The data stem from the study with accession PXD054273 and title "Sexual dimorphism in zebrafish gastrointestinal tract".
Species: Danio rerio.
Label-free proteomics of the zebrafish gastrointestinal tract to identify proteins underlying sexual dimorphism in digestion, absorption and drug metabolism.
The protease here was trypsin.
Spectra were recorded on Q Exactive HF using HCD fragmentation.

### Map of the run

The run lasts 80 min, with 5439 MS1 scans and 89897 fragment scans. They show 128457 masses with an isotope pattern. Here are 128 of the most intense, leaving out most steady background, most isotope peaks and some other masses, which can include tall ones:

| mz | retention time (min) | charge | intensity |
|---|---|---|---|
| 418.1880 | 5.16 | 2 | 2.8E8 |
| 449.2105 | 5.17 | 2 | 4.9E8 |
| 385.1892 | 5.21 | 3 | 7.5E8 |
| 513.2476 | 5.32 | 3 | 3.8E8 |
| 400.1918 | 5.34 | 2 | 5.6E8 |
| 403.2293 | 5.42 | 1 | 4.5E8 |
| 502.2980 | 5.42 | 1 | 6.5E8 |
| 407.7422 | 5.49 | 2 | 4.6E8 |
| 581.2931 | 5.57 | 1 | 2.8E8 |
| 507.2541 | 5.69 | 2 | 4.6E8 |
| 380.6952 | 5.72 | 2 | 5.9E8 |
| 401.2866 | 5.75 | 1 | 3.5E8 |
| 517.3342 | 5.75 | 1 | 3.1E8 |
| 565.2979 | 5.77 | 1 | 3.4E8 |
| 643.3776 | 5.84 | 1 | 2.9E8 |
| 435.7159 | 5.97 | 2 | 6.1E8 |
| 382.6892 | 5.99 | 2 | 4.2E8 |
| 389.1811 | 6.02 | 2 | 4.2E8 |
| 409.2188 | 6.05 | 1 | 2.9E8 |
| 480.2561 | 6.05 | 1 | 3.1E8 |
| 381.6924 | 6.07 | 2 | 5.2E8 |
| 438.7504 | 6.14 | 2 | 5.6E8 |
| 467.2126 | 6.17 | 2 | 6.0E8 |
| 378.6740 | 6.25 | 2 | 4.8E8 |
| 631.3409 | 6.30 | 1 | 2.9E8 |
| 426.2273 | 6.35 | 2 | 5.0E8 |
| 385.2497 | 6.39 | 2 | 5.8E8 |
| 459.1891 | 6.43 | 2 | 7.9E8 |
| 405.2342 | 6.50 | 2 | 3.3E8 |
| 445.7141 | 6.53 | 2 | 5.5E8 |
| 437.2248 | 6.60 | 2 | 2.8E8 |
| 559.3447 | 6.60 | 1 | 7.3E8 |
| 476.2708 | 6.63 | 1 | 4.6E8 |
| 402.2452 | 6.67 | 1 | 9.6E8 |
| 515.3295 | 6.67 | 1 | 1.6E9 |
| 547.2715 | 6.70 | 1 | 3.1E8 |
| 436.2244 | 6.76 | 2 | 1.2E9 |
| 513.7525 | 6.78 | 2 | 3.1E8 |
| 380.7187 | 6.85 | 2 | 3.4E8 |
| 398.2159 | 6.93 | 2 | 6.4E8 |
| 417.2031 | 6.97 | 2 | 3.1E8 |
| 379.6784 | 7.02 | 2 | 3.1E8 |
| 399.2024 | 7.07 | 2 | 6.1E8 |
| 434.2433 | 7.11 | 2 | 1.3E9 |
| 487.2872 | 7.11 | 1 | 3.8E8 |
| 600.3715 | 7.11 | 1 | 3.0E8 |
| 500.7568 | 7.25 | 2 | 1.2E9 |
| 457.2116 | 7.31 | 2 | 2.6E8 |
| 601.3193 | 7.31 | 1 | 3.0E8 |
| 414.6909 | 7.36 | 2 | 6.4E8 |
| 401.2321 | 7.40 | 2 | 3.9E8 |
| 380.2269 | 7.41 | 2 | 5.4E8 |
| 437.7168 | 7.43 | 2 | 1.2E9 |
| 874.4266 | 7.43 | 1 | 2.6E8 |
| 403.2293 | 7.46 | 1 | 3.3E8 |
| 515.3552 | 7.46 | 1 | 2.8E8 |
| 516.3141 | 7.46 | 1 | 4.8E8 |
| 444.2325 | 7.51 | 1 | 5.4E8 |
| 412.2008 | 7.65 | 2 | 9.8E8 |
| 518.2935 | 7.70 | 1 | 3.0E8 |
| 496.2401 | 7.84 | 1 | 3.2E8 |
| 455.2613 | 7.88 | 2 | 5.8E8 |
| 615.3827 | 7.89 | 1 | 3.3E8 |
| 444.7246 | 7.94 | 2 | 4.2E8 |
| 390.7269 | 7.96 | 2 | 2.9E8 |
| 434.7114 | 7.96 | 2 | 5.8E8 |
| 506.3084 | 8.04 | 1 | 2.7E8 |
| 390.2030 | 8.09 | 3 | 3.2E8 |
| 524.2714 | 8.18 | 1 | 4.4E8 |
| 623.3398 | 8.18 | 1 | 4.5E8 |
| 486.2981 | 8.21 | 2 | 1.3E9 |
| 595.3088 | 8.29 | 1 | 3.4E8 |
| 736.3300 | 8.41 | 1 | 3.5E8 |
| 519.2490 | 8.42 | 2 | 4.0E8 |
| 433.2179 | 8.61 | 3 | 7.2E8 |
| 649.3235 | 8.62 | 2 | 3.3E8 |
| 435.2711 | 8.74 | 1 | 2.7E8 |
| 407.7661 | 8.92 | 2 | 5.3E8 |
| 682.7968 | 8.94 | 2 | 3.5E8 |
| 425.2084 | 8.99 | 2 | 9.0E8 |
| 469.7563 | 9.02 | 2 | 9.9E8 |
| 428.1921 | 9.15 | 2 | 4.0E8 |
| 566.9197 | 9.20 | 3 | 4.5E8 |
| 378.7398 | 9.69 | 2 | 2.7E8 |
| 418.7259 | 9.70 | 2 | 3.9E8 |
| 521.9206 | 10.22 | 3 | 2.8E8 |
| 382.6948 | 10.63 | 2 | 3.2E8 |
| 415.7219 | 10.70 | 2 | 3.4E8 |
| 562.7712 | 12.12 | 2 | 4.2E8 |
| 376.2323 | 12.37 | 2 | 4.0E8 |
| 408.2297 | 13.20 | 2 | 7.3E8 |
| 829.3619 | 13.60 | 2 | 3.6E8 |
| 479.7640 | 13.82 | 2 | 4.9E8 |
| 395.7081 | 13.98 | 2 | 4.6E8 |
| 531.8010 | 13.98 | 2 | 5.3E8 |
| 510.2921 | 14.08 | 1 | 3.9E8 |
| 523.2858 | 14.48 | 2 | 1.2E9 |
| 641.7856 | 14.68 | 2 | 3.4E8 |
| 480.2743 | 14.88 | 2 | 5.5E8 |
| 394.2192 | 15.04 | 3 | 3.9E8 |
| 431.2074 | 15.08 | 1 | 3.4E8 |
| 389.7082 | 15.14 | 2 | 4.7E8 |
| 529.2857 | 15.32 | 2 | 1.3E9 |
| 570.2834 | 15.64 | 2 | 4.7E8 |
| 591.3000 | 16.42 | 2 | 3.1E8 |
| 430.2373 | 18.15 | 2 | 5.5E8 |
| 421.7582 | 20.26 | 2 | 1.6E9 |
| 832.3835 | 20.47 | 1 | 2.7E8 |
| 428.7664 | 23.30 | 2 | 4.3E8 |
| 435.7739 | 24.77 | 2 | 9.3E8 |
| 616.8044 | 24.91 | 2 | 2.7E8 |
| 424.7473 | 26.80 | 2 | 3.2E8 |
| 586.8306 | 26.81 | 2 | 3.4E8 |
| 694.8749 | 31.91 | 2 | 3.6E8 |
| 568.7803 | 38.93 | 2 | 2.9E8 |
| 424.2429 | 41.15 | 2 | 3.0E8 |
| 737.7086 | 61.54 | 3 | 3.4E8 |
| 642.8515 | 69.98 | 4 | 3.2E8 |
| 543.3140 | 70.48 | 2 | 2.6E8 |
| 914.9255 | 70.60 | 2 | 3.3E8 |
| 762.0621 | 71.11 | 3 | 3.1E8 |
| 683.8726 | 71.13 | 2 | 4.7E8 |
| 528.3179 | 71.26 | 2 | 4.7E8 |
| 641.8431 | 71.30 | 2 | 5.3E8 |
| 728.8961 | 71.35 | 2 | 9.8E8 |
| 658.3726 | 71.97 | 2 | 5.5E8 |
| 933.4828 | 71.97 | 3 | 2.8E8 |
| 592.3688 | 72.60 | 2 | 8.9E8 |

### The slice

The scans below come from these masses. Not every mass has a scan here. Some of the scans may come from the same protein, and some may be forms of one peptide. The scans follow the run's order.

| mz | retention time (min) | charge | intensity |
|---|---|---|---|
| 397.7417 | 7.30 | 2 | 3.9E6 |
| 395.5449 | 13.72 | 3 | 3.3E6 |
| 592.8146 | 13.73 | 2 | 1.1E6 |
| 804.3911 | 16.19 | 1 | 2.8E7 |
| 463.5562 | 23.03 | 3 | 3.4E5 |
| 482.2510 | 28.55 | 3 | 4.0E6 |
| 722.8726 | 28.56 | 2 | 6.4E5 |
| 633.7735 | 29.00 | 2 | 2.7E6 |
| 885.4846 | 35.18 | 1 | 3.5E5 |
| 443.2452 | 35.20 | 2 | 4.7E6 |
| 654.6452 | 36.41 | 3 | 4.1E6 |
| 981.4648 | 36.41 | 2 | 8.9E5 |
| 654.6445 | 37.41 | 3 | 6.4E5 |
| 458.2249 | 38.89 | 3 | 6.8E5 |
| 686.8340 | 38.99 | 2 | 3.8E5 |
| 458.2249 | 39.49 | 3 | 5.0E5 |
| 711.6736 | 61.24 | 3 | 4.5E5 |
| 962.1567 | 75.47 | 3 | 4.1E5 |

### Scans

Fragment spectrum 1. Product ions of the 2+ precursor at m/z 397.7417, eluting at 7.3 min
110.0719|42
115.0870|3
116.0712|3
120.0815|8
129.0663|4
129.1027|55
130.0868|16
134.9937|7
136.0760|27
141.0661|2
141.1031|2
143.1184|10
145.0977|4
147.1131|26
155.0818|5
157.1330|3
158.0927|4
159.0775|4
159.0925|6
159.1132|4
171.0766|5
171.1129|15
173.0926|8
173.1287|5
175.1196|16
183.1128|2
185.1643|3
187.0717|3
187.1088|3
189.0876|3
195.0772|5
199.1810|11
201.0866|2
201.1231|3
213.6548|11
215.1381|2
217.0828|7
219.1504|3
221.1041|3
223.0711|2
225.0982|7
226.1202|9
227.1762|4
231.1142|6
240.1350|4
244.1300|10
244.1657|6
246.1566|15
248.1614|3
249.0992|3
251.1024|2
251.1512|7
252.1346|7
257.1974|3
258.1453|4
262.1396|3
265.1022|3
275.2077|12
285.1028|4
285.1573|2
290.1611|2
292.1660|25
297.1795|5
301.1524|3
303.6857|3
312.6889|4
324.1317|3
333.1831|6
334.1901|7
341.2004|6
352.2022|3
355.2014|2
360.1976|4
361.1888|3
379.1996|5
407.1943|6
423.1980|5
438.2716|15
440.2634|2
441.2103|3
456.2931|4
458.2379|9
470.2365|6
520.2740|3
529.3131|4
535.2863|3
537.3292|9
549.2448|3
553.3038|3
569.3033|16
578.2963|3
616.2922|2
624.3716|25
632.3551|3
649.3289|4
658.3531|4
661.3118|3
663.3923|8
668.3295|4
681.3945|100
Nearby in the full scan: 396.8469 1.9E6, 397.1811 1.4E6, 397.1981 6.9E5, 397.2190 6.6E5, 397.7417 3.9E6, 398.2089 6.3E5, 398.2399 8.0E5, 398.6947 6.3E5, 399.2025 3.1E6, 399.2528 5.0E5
Fragment ions:
681.3945 y6
129.1027 y1-H2O
136.0760 Imm-Y
147.1131 y1
624.3716 y5
130.0868 y1-NH3
171.1129 b2
438.2716 y3
275.2077 y2
143.1184 a2
244.1300 int. GSV
226.1202 int. GSV-H2O
407.1943 int. GSVY
341.2004 y6²⁺
258.1453 b3
240.1350 b3-H2O
312.6889 y5²⁺
520.2740 b5
303.6857 y5-H2O²⁺
257.1974 y2-H2O
What it could be:
1. IGSVYKK, probability 0.99

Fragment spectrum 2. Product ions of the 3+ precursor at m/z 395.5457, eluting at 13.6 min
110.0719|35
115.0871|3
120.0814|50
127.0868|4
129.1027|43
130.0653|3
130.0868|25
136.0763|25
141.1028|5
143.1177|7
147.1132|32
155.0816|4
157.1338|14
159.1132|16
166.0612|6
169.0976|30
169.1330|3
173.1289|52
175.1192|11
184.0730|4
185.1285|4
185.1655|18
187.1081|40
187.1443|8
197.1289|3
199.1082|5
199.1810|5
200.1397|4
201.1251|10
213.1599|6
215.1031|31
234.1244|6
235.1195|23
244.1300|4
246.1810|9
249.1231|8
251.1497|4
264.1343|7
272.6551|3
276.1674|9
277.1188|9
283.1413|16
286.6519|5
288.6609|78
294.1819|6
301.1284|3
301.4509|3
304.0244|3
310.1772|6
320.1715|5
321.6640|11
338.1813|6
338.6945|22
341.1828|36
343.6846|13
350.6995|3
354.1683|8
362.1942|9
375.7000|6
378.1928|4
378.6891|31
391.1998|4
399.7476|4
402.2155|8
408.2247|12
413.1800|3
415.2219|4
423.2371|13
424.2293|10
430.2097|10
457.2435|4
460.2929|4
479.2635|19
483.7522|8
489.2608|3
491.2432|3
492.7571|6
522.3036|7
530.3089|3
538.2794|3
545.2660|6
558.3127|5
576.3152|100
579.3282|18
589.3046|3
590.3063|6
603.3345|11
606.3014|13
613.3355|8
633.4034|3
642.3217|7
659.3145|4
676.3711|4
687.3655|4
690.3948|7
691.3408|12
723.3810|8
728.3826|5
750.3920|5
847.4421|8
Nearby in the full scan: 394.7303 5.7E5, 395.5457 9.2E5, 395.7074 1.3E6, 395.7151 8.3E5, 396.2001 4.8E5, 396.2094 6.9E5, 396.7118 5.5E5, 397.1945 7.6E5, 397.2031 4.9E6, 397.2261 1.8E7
Fragment ions:
173.1289 a2
120.0814 Imm-F
129.1027 y1-H2O
110.0719 Imm-H
147.1132 y1
136.0763 Imm-Y
130.0868 y1-NH3
201.1251 b2
424.2293 y7²⁺
613.3355 y5
847.4421 y7
310.1772 y2
375.7000 y6²⁺
492.7571 y8²⁺
338.1813 b3
750.3920 y6
320.1715 b3-H2O
728.3826 b7
286.6519 b5²⁺
457.2435 y3
538.2794 int. PHGVF
What it could be:
1. SLHPHGVFYK, probability 0.90

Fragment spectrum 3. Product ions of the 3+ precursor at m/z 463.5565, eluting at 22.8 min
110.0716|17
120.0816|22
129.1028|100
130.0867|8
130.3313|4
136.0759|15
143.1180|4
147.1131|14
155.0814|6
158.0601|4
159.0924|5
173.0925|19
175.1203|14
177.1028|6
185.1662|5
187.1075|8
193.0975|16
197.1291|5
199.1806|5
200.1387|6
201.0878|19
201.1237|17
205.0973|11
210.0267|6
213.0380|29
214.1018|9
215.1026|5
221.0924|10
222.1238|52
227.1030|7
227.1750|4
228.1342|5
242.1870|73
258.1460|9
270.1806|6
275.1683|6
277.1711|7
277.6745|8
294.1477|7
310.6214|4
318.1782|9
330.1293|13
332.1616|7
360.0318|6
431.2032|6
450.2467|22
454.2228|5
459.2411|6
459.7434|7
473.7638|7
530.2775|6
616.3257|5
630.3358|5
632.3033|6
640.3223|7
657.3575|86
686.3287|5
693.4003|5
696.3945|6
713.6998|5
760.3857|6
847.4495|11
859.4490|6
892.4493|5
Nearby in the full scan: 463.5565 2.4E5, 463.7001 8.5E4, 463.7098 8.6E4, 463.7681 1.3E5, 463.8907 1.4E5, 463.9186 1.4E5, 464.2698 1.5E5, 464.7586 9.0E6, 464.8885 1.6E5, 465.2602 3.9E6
Fragment ions:
129.1028 y1-H2O
201.0878 b2
173.0925 a2
110.0716 Imm-H
147.1131 y1
130.0867 y1-NH3
294.1477 y2
431.2032 y3
530.2775 y4
760.3857 y6
859.4490 y7
What it could be:
1. AEVDDVMVVHM(ox)K, probability 0.90

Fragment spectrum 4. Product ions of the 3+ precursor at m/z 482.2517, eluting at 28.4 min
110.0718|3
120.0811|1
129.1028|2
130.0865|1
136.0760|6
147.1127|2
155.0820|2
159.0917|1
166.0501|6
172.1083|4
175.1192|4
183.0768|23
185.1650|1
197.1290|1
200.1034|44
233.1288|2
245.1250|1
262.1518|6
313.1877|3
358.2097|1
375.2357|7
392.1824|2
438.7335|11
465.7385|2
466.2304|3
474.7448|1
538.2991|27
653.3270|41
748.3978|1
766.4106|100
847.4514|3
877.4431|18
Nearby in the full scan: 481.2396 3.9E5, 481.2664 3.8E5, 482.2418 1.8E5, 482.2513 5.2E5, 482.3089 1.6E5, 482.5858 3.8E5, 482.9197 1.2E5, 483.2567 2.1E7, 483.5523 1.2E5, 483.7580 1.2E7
Fragment ions:
538.2991 y4-H2O
136.0760 Imm-Y
110.0718 Imm-H
847.4514 y7
129.1028 y1-H2O
147.1127 y1
233.1288 a2
120.0811 Imm-F
130.0865 y1-NH3
What it could be:
1. PYSLHPHGVFYK, probability 0.45
2. something else, probability 0.55

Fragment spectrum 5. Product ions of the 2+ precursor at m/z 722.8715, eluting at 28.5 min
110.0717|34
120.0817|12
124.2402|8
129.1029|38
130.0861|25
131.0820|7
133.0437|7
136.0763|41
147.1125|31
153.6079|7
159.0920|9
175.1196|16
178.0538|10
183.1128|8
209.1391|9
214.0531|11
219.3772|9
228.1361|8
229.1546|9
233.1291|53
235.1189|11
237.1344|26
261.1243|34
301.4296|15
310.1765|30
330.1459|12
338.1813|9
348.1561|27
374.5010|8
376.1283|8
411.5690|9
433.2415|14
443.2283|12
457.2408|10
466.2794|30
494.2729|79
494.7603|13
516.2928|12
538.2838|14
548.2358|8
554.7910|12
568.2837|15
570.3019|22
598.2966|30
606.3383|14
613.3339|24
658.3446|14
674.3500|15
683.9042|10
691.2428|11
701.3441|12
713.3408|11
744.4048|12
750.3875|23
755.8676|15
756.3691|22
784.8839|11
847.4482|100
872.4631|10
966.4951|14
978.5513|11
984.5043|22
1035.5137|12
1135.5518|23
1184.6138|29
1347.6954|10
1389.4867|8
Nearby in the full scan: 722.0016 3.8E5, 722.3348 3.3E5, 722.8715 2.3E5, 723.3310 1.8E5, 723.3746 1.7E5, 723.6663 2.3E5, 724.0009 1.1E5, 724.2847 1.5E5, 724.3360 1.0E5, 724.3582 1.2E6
Relative to scan 2, this peptide measures about 260.11 Da heavier. The peaks in common include that scan's y1, y2, y3, y5, y6 and y7. Shifted by that mass: scan 2's b3 to 598.2966 (b5 here).
Fragment ions:
847.4482 y7
233.1291 a2
136.0763 Imm-Y
129.1029 y1-H2O
261.1243 b2
110.0717 Imm-H
147.1125 y1
598.2966 b5
310.1765 y2
1184.6138 y10
348.1561 b3
130.0861 y1-NH3
613.3339 y5
750.3875 y6
1135.5518 b10
570.3019 a5
984.5043 y8
674.3500 y11²⁺
568.2837 b10²⁺
494.7603 b9²⁺
120.0817 Imm-F
330.1459 b3-H2O
701.3441 int. PHGVFY
443.2283 b4-H2O
235.1189 int. HP
1347.6954 y11
457.2408 y3
338.1813 int. SLH
What it could be:
1. PYSLHPHGVFYK, probability 0.99

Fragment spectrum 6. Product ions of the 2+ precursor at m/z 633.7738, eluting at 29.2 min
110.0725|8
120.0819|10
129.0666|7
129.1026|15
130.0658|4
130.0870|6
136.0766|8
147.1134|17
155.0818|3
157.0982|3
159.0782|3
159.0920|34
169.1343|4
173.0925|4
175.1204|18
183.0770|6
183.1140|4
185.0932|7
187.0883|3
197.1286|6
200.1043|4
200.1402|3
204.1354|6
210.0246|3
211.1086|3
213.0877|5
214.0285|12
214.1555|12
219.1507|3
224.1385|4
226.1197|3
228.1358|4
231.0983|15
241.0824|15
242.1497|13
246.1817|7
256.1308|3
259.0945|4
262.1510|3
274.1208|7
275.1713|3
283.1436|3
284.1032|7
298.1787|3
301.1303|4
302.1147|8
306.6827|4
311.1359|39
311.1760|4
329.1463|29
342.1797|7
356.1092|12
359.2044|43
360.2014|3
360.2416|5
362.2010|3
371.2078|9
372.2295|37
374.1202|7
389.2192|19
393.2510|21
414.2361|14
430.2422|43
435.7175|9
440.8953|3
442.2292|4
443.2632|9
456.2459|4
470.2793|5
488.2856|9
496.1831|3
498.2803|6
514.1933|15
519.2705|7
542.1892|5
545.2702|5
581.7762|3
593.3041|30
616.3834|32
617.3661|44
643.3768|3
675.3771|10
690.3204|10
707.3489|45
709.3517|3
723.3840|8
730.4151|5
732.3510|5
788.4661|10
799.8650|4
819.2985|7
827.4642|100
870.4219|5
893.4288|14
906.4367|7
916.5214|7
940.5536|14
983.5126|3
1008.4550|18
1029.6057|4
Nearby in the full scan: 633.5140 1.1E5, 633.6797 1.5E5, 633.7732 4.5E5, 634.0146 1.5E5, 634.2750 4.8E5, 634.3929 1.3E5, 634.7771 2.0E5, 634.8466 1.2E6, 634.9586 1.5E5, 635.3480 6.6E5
Fragment ions:
707.3489 y6
359.2044 y3
430.2422 y4
159.0920 Imm-W
593.3041 y5
1008.4550 y8
175.1204 y1
231.0983 a2
241.0824 b2-H2O
893.4288 y7
356.1092 b3-H2O
690.3204 y6-NH3
136.0766 Imm-Y
342.1797 y3-NH3
374.1202 b3
819.2985 b6-H2O
542.1892 b4-H2O
259.0945 b2
262.1510 y2
256.1308 int. APS
What it could be:
1. EEDWNYAPSR, probability 0.99

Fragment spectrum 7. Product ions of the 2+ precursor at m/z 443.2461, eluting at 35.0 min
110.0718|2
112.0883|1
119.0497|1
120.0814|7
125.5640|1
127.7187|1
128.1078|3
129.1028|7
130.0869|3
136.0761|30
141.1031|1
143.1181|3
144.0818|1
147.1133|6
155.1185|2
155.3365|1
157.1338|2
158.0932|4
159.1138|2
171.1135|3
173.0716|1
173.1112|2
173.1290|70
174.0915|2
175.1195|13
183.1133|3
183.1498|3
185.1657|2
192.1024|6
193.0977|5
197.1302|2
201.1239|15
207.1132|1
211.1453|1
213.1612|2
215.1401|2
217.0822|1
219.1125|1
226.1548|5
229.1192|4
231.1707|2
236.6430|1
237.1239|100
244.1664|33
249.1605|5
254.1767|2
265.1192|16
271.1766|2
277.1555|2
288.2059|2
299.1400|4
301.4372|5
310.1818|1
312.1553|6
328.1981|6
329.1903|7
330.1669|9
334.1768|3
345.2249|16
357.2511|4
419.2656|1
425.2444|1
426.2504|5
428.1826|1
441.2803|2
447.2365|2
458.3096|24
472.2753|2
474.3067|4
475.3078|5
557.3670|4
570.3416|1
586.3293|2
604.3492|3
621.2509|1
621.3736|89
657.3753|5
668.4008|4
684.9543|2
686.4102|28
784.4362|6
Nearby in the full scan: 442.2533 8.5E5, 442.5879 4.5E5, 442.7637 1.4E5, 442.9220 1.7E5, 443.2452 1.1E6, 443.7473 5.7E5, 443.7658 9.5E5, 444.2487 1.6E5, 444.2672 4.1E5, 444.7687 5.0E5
Fragment ions:
237.1239 a2
621.3736 y5
136.0761 Imm-Y
458.3096 y4
265.1192 b2
345.2249 y3
175.1195 y1
328.1981 y3-NH3
784.4362 y6
249.1605 int. YI-CO
158.0932 y1-NH3
604.3492 y5-NH3
334.1768 int. YIG
171.1135 int. IG
143.1181 int. IG-CO
271.1766 y2-NH3
288.2059 y2
441.2803 y4-NH3
277.1555 int. YI
428.1826 b3
112.0883 Imm-R-NH3
What it could be:
1. TYYIGIR, probability 0.99
Looks chimeric with: TVESLLPK (2+, m/z 443.77): y1 147.1133, b2 201.1239, y2 244.1664, b3 330.1669, y3 357.2511, y5 557.3670, y6 686.4102

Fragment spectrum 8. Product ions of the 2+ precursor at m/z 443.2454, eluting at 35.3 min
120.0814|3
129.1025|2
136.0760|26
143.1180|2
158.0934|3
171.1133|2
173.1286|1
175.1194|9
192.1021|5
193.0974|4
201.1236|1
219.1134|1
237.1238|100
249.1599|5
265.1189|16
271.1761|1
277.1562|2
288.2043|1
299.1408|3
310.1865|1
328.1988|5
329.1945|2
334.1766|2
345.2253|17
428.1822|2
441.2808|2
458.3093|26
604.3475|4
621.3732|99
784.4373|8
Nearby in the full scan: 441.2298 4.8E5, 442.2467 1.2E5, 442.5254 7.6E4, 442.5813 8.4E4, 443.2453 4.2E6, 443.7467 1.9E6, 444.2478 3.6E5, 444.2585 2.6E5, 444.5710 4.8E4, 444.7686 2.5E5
The same precursor as scan 7 and at about the same time. Recurring here: that scan's b2, b3, y1, y2, y3, y4, y5 and y6.
Fragment ions:
237.1238 a2
621.3732 y5
458.3093 y4
136.0760 Imm-Y
345.2253 y3
265.1189 b2
175.1194 y1
784.4373 y6
249.1599 int. YI-CO
328.1988 y3-NH3
604.3475 y5-NH3
158.0934 y1-NH3
334.1766 int. YIG
428.1822 b3
441.2808 y4-NH3
171.1133 int. IG
277.1562 int. YI
143.1180 int. IG-CO
288.2043 y2
271.1761 y2-NH3
What it could be:
1. TYYIGIR, probability 0.99

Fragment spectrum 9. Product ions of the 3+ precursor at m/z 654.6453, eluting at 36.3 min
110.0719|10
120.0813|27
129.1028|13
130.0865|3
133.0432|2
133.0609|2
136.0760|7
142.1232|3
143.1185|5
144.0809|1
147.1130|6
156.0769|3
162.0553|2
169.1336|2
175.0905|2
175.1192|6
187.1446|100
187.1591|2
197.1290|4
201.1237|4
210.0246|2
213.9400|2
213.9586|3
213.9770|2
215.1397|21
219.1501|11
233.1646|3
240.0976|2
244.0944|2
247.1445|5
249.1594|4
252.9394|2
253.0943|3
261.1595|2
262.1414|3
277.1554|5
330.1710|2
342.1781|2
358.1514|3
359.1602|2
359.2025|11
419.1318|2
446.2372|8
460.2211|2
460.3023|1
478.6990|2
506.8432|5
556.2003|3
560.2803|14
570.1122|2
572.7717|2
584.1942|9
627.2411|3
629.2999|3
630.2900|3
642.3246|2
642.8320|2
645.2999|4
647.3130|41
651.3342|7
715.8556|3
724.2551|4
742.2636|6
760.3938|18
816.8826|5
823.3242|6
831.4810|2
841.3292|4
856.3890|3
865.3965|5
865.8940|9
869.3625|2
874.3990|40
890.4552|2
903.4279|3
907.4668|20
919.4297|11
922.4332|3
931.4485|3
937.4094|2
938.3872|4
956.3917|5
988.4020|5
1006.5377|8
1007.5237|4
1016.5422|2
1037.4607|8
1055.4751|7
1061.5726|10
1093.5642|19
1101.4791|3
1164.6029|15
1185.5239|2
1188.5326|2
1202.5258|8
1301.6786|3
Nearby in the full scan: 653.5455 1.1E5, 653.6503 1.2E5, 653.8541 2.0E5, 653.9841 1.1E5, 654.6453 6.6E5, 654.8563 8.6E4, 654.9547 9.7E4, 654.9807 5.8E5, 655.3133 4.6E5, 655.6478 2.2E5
Fragment ions:
187.1446 a2
647.3130 y6
874.3990 y16²⁺
120.0813 Imm-F
215.1397 b2
907.4668 y8
1093.5642 y10
760.3938 y7
1164.6029 y11
560.2803 y5
219.1501 int. VF-CO
110.0719 Imm-H
865.8940 y16-NH3²⁺
1037.4607 b10-H2O
1006.5377 y9
446.2372 y4
1202.5258 b11
1055.4751 b10
651.3342 y12²⁺
175.1192 y1
816.8826 y15²⁺
956.3917 b9
865.3965 y16-H2O²⁺
247.1445 int. VF
197.1290 b2-H2O
938.3872 b9-H2O
201.1237 int. LS
233.1646 int. FL-CO
629.2999 y6-H2O
922.4332 y17-NH3²⁺
630.2900 y6-NH3
715.8556 y13²⁺
1301.6786 y12
261.1595 int. FL
642.8320 y12-H2O²⁺ 13C
869.3625 b8
330.1710 b3
642.3246 y12-H2O²⁺
478.6990 b9²⁺
What it could be:
1. TIDSDEHASVFLSNGP(ox)TR, probability 0.70
2. something else, probability 0.30

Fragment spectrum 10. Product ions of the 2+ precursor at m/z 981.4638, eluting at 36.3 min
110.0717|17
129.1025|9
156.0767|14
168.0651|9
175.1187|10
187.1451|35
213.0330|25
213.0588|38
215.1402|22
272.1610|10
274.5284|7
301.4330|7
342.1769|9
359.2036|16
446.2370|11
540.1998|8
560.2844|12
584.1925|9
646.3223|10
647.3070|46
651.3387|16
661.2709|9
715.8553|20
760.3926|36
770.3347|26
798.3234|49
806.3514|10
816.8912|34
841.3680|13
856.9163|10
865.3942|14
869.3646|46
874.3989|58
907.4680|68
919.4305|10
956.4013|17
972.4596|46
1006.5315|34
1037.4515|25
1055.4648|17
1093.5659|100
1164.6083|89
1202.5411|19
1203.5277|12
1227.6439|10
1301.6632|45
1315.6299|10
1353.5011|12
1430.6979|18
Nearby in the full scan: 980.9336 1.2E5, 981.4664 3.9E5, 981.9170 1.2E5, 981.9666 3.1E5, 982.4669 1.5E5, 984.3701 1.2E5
Fragment ions:
1093.5659 y10
1164.6083 y11
907.4680 y8
874.3989 y16²⁺
798.3234 b7
869.3646 b8
647.3070 y6
972.4596 precursor-H2O²⁺
1301.6632 y12
760.3926 y7
187.1451 a2
1006.5315 y9
816.8912 y15²⁺
770.3347 a7
1037.4515 b10-H2O
215.1402 b2
715.8553 y13²⁺
1202.5411 b11
1430.6979 y13
956.4013 b9
1055.4648 b10
110.0717 Imm-H
651.3387 y12²⁺
865.3942 y16-H2O²⁺
841.3680 a8
560.2844 y5
446.2370 y4
1315.6299 b12
175.1187 y1
661.2709 b6
What it could be:
1. TIDSDEHASVFLSNGP(ox)TR, probability 0.70
2. something else, probability 0.30

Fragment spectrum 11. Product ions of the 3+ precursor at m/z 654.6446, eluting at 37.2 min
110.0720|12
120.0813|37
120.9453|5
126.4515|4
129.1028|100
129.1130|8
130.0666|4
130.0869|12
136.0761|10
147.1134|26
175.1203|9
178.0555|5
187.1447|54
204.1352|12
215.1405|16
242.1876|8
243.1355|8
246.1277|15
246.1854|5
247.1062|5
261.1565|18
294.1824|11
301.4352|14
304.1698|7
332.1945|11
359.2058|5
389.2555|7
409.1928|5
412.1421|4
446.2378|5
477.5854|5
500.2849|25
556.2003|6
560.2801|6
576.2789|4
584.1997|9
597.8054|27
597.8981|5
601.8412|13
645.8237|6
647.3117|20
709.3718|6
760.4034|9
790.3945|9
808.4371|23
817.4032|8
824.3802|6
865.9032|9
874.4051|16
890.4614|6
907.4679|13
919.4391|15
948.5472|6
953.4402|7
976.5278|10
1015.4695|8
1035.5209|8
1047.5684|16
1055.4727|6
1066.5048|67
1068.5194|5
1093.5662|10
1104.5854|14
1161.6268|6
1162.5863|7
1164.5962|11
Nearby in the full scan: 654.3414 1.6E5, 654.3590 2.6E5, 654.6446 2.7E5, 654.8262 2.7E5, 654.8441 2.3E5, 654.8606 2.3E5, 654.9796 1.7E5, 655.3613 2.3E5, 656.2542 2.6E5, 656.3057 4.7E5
Fragment ions:
187.1447 a2
120.0813 Imm-F
647.3117 y6
874.4051 y16²⁺
215.1405 b2
907.4679 y8
110.0720 Imm-H
1164.5962 y11
1093.5662 y10
865.9032 y16-NH3²⁺
760.4034 y7
175.1203 y1
129.1130 Imm-R
560.2801 y5
1055.4727 b10
446.2378 y4
What it could be:
1. TIDSDEHASVFLSNGP(ox)TR, probability 0.70
2. something else, probability 0.30

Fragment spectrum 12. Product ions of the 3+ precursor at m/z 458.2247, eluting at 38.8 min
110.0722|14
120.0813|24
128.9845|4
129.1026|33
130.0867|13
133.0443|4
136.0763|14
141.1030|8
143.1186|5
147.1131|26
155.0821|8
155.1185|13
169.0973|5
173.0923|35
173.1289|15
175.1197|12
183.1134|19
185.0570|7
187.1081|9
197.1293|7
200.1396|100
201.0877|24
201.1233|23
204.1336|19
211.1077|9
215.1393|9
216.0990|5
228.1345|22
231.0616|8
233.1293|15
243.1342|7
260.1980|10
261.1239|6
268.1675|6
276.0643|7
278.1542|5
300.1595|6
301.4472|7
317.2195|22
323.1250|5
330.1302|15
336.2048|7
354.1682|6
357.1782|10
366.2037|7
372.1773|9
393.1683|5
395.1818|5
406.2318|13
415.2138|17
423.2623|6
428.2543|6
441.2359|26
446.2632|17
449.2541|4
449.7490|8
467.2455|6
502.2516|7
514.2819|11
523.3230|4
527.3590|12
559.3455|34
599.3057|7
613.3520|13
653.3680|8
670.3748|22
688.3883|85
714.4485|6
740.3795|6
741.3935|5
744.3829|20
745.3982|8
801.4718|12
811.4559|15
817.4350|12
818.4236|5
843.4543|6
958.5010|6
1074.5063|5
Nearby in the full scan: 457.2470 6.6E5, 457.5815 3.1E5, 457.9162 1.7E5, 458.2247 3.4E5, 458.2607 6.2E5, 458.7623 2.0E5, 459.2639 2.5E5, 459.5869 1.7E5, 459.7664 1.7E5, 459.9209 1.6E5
Against scan 3, the neutral mass is about 16.00 Da lighter. The peaks in common include that scan's b2 and y1. Moved by the same mass: scan 3's y2 to 278.1542, y3 to 415.2138, y4 to 514.2819, y7 to 843.4543.
Fragment ions:
173.0923 a2
129.1026 y1-H2O
147.1131 y1
201.0877 b2
415.2138 y3
110.0722 Imm-H
130.0867 y1-NH3
613.3520 y5
514.2819 y4
843.4543 y7
300.1595 b3
278.1542 y2
What it could be:
1. AEVDDVMVVHMK, probability 0.99

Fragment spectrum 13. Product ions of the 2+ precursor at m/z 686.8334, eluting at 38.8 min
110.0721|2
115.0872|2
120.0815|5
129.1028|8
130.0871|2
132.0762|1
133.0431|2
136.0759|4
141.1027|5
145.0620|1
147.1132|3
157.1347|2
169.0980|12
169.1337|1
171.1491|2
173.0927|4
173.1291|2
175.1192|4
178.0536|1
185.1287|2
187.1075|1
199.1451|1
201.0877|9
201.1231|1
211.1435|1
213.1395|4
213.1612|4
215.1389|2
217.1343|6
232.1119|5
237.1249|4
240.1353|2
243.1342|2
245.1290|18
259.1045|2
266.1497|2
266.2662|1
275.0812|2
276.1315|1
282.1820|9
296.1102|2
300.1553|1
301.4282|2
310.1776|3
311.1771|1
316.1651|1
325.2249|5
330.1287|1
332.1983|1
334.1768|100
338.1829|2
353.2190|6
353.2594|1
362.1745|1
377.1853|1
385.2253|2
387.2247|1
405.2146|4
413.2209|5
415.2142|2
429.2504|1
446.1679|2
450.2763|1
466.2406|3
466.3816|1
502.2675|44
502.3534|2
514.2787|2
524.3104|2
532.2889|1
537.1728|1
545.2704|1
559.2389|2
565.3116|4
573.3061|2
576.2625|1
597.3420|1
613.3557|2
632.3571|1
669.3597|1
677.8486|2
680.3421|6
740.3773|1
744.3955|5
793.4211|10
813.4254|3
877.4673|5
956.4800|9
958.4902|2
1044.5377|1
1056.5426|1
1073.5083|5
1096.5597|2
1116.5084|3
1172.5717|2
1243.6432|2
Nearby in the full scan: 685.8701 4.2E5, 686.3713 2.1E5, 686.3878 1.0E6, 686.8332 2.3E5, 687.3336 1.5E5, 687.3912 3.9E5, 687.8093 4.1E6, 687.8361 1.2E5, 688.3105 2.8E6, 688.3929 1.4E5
The same neutral mass as scan 12, at another charge and at about the same time. Recurring here: that scan's b2, b3, y1, y3, y4 and y5.
Fragment ions:
201.0877 b2
129.1028 y1-H2O
1073.5083 y9
744.3955 y6
173.0927 a2
147.1132 y1
1172.5717 y10
415.2142 y3
514.2787 y4
130.0871 y1-NH3
110.0721 Imm-H
958.4902 y8
613.3557 y5
300.1553 b3
What it could be:
1. AEVDDVMVVHMK, probability 0.90
Looks chimeric with: SGNC(cam)YLDVQYR (2+, m/z 687.81): b2 145.0620, y1 175.1192, b3 259.1045, y2 338.1829, y3 466.2406, y4 565.3116, y5 680.3421, y6 793.4211, y7 956.4800

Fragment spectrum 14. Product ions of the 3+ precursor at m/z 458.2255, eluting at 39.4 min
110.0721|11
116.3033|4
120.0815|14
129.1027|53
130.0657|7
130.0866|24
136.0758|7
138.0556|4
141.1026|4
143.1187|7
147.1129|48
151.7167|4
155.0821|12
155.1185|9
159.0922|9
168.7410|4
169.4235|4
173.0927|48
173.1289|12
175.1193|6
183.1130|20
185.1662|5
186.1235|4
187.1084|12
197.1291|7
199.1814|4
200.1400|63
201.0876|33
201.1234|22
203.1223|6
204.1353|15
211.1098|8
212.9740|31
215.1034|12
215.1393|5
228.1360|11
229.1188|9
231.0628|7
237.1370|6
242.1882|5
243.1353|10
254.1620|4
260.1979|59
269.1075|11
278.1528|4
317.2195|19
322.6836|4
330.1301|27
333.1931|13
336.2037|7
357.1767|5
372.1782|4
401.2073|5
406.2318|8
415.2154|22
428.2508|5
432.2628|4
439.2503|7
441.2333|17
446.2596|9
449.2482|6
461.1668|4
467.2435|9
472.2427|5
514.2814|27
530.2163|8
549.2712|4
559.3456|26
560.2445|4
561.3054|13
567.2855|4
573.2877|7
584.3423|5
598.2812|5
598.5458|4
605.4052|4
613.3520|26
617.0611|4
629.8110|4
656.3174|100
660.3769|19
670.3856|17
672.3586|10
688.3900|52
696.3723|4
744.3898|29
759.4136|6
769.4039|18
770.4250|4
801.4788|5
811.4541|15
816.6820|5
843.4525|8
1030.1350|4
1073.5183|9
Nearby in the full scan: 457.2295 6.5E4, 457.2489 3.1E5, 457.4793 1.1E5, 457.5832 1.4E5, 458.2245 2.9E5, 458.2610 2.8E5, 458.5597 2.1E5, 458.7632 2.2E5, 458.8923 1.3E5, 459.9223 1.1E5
Same precursor as scan 12. Shared peaks include that scan's b2, y1, y2, y3, y4, y5 and y7.
Fragment ions:
129.1027 y1-H2O
147.1129 y1
173.0927 a2
201.0876 b2
744.3898 y6
514.2814 y4
330.1301 int. VDD
613.3520 y5
130.0866 y1-NH3
415.2154 y3
110.0721 Imm-H
1073.5183 y9
467.2435 int. MVVH
843.4525 y7
530.2163 b5
336.2037 int. VVH
278.1528 y2
What it could be:
1. AEVDDVMVVHMK, probability 0.99

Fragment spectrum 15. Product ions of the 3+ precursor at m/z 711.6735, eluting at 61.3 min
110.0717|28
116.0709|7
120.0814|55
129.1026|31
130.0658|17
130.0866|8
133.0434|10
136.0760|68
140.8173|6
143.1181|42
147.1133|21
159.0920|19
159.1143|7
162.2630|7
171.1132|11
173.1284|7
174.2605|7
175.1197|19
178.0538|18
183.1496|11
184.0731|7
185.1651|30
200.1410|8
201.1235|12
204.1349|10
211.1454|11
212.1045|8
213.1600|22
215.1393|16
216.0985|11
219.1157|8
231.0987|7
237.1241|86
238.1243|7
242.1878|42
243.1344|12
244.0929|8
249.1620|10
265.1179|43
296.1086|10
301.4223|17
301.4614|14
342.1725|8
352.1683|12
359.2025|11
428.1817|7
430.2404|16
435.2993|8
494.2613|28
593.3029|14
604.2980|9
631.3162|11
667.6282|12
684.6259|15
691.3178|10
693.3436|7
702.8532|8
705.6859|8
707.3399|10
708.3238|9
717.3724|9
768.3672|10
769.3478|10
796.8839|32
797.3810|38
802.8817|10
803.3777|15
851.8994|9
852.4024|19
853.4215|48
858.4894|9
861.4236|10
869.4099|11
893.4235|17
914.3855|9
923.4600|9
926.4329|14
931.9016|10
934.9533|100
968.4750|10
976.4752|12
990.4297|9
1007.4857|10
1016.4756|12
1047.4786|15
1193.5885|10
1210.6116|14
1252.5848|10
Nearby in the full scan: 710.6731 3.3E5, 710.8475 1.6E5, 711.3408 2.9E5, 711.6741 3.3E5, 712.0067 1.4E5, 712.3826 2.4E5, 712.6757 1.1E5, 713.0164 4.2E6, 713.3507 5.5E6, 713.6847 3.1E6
Against scan 6, this peptide measures about 866.47 Da heavier. The peaks in common include scan 6's y1, y3, y4, y5, y6 and y7.
Fragment ions:
934.9533 y15²⁺
237.1241 a2
136.0760 Imm-Y
853.4215 y14²⁺
265.1179 b2
797.3810 y13²⁺ 13C
796.8839 y13²⁺
159.0920 Imm-W
175.1197 y1
852.4024 b13²⁺
893.4235 y7
430.2404 y4
593.3029 y5
926.4329 y15-NH3²⁺
1016.4756 y16²⁺
359.2025 y3
768.3672 y12²⁺
707.3399 y6
1007.4857 y16-H2O²⁺
990.4297 y8-H2O
342.1725 y3-NH3
428.1817 b3
What it could be:
1. TYYIGIREEDWNYAPSR, probability 0.99

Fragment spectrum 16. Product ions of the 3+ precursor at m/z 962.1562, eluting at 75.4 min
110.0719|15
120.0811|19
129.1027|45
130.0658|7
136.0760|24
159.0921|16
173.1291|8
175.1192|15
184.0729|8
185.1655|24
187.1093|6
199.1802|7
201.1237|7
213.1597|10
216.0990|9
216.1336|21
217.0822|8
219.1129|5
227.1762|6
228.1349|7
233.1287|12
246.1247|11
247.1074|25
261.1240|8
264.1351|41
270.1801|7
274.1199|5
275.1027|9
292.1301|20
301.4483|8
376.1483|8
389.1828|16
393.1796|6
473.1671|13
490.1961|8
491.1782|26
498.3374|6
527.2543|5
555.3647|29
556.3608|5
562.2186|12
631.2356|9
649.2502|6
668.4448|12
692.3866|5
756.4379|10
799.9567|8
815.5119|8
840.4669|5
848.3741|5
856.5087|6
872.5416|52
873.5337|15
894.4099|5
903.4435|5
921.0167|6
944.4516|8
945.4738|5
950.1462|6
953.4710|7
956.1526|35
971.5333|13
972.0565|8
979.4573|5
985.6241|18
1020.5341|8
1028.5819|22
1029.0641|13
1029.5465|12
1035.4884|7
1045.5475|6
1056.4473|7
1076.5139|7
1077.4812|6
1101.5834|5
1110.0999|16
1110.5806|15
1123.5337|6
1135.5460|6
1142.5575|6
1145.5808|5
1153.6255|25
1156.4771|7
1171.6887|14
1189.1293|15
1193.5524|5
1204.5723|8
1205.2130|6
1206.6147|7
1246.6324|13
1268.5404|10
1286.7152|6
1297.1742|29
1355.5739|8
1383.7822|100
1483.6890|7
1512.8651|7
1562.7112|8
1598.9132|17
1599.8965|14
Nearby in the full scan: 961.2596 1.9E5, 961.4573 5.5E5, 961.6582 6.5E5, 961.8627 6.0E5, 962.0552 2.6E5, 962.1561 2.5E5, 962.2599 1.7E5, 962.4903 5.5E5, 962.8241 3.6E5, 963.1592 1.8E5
Fragment ions:
1383.7822 y12
872.5416 y8
264.1351 a2
956.1526 precursor-H2O³⁺
555.3647 y5
1297.1742 y23²⁺
491.1782 b4-NH3
1153.6255 y20²⁺
136.0760 Imm-Y
1028.5819 y18²⁺
216.1336 int. SK
292.1301 b2
120.0811 Imm-F
985.6241 y9
1598.9132 y14
1110.0999 y19²⁺
159.0921 Imm-W
1189.1293 y21²⁺
175.1192 y1
1171.6887 y10
1246.6324 y22²⁺
971.5333 y17²⁺
668.4448 y6
562.2186 b5-NH3
756.4379 y13²⁺
1268.5404 b11-H2O
216.0990 int. NT
275.1027 b2-NH3
815.5119 y7
217.0822 int. TD
490.1961 b4-H2O
376.1483 b3-NH3
173.1291 int. IS-CO
1355.5739 b12-H2O
799.9567 y14²⁺
199.1802 int. IL-CO
201.1237 int. IS
1483.6890 b13-H2O
1035.4884 b18²⁺
393.1796 b3
921.0167 y16²⁺
227.1762 int. IL
649.2502 b6-NH3
856.5087 y15²⁺
1286.7152 y11
498.3374 y4
274.1199 b2-H2O
692.3866 y12²⁺
1101.5834 y19-NH3²⁺
848.3741 b15-H2O²⁺
What it could be:
1. QYTDASYNTEISKPDWLGFLGPILR, probability 0.99

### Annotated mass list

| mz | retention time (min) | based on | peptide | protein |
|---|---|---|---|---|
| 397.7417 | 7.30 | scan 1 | IGSVYKK | hephl1a |
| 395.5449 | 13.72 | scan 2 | SLHPHGVFYK | hephl1a |
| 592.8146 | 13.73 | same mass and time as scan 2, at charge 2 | SLHPHGVFYK | hephl1a |
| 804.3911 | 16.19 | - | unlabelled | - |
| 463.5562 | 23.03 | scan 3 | AEVDDVMVVHM(ox)K | hephl1a |
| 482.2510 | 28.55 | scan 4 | PYSLHPHGVFYK (only a guess) | hephl1a, if the peptide is right |
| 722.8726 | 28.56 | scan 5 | PYSLHPHGVFYK | hephl1a |
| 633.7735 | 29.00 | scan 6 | EEDWNYAPSR | hephl1a |
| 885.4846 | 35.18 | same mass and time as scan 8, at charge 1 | TYYIGIR | hephl1a |
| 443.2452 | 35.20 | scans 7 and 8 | TYYIGIR | hephl1a |
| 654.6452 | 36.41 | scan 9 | TIDSDEHASVFLSNGP(ox)TR (uncertain) | hephl1a, if the peptide is right |
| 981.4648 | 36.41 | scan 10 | TIDSDEHASVFLSNGP(ox)TR (uncertain) | hephl1a, if the peptide is right |
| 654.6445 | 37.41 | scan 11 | TIDSDEHASVFLSNGP(ox)TR (uncertain) | hephl1a, if the peptide is right |
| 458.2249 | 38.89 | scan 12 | AEVDDVMVVHMK | hephl1a |
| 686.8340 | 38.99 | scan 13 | AEVDDVMVVHMK | hephl1a |
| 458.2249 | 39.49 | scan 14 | AEVDDVMVVHMK | hephl1a |
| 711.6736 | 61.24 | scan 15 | TYYIGIREEDWNYAPSR | hephl1a |
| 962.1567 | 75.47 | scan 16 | QYTDASYNTEISKPDWLGFLGPILR | hephl1a |

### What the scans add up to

- Scans 1, 2, 3, 5, 6, 7, 8, 12, 13, 14, 15 and 16: 8 peptides of ferroxidase (hephl1a, X1WD76). These scans cover residues 24-40, 66-72, 77-113 and 119-130 of its 1094 residues. Scans 4, 9, 10 and 11 may belong here too.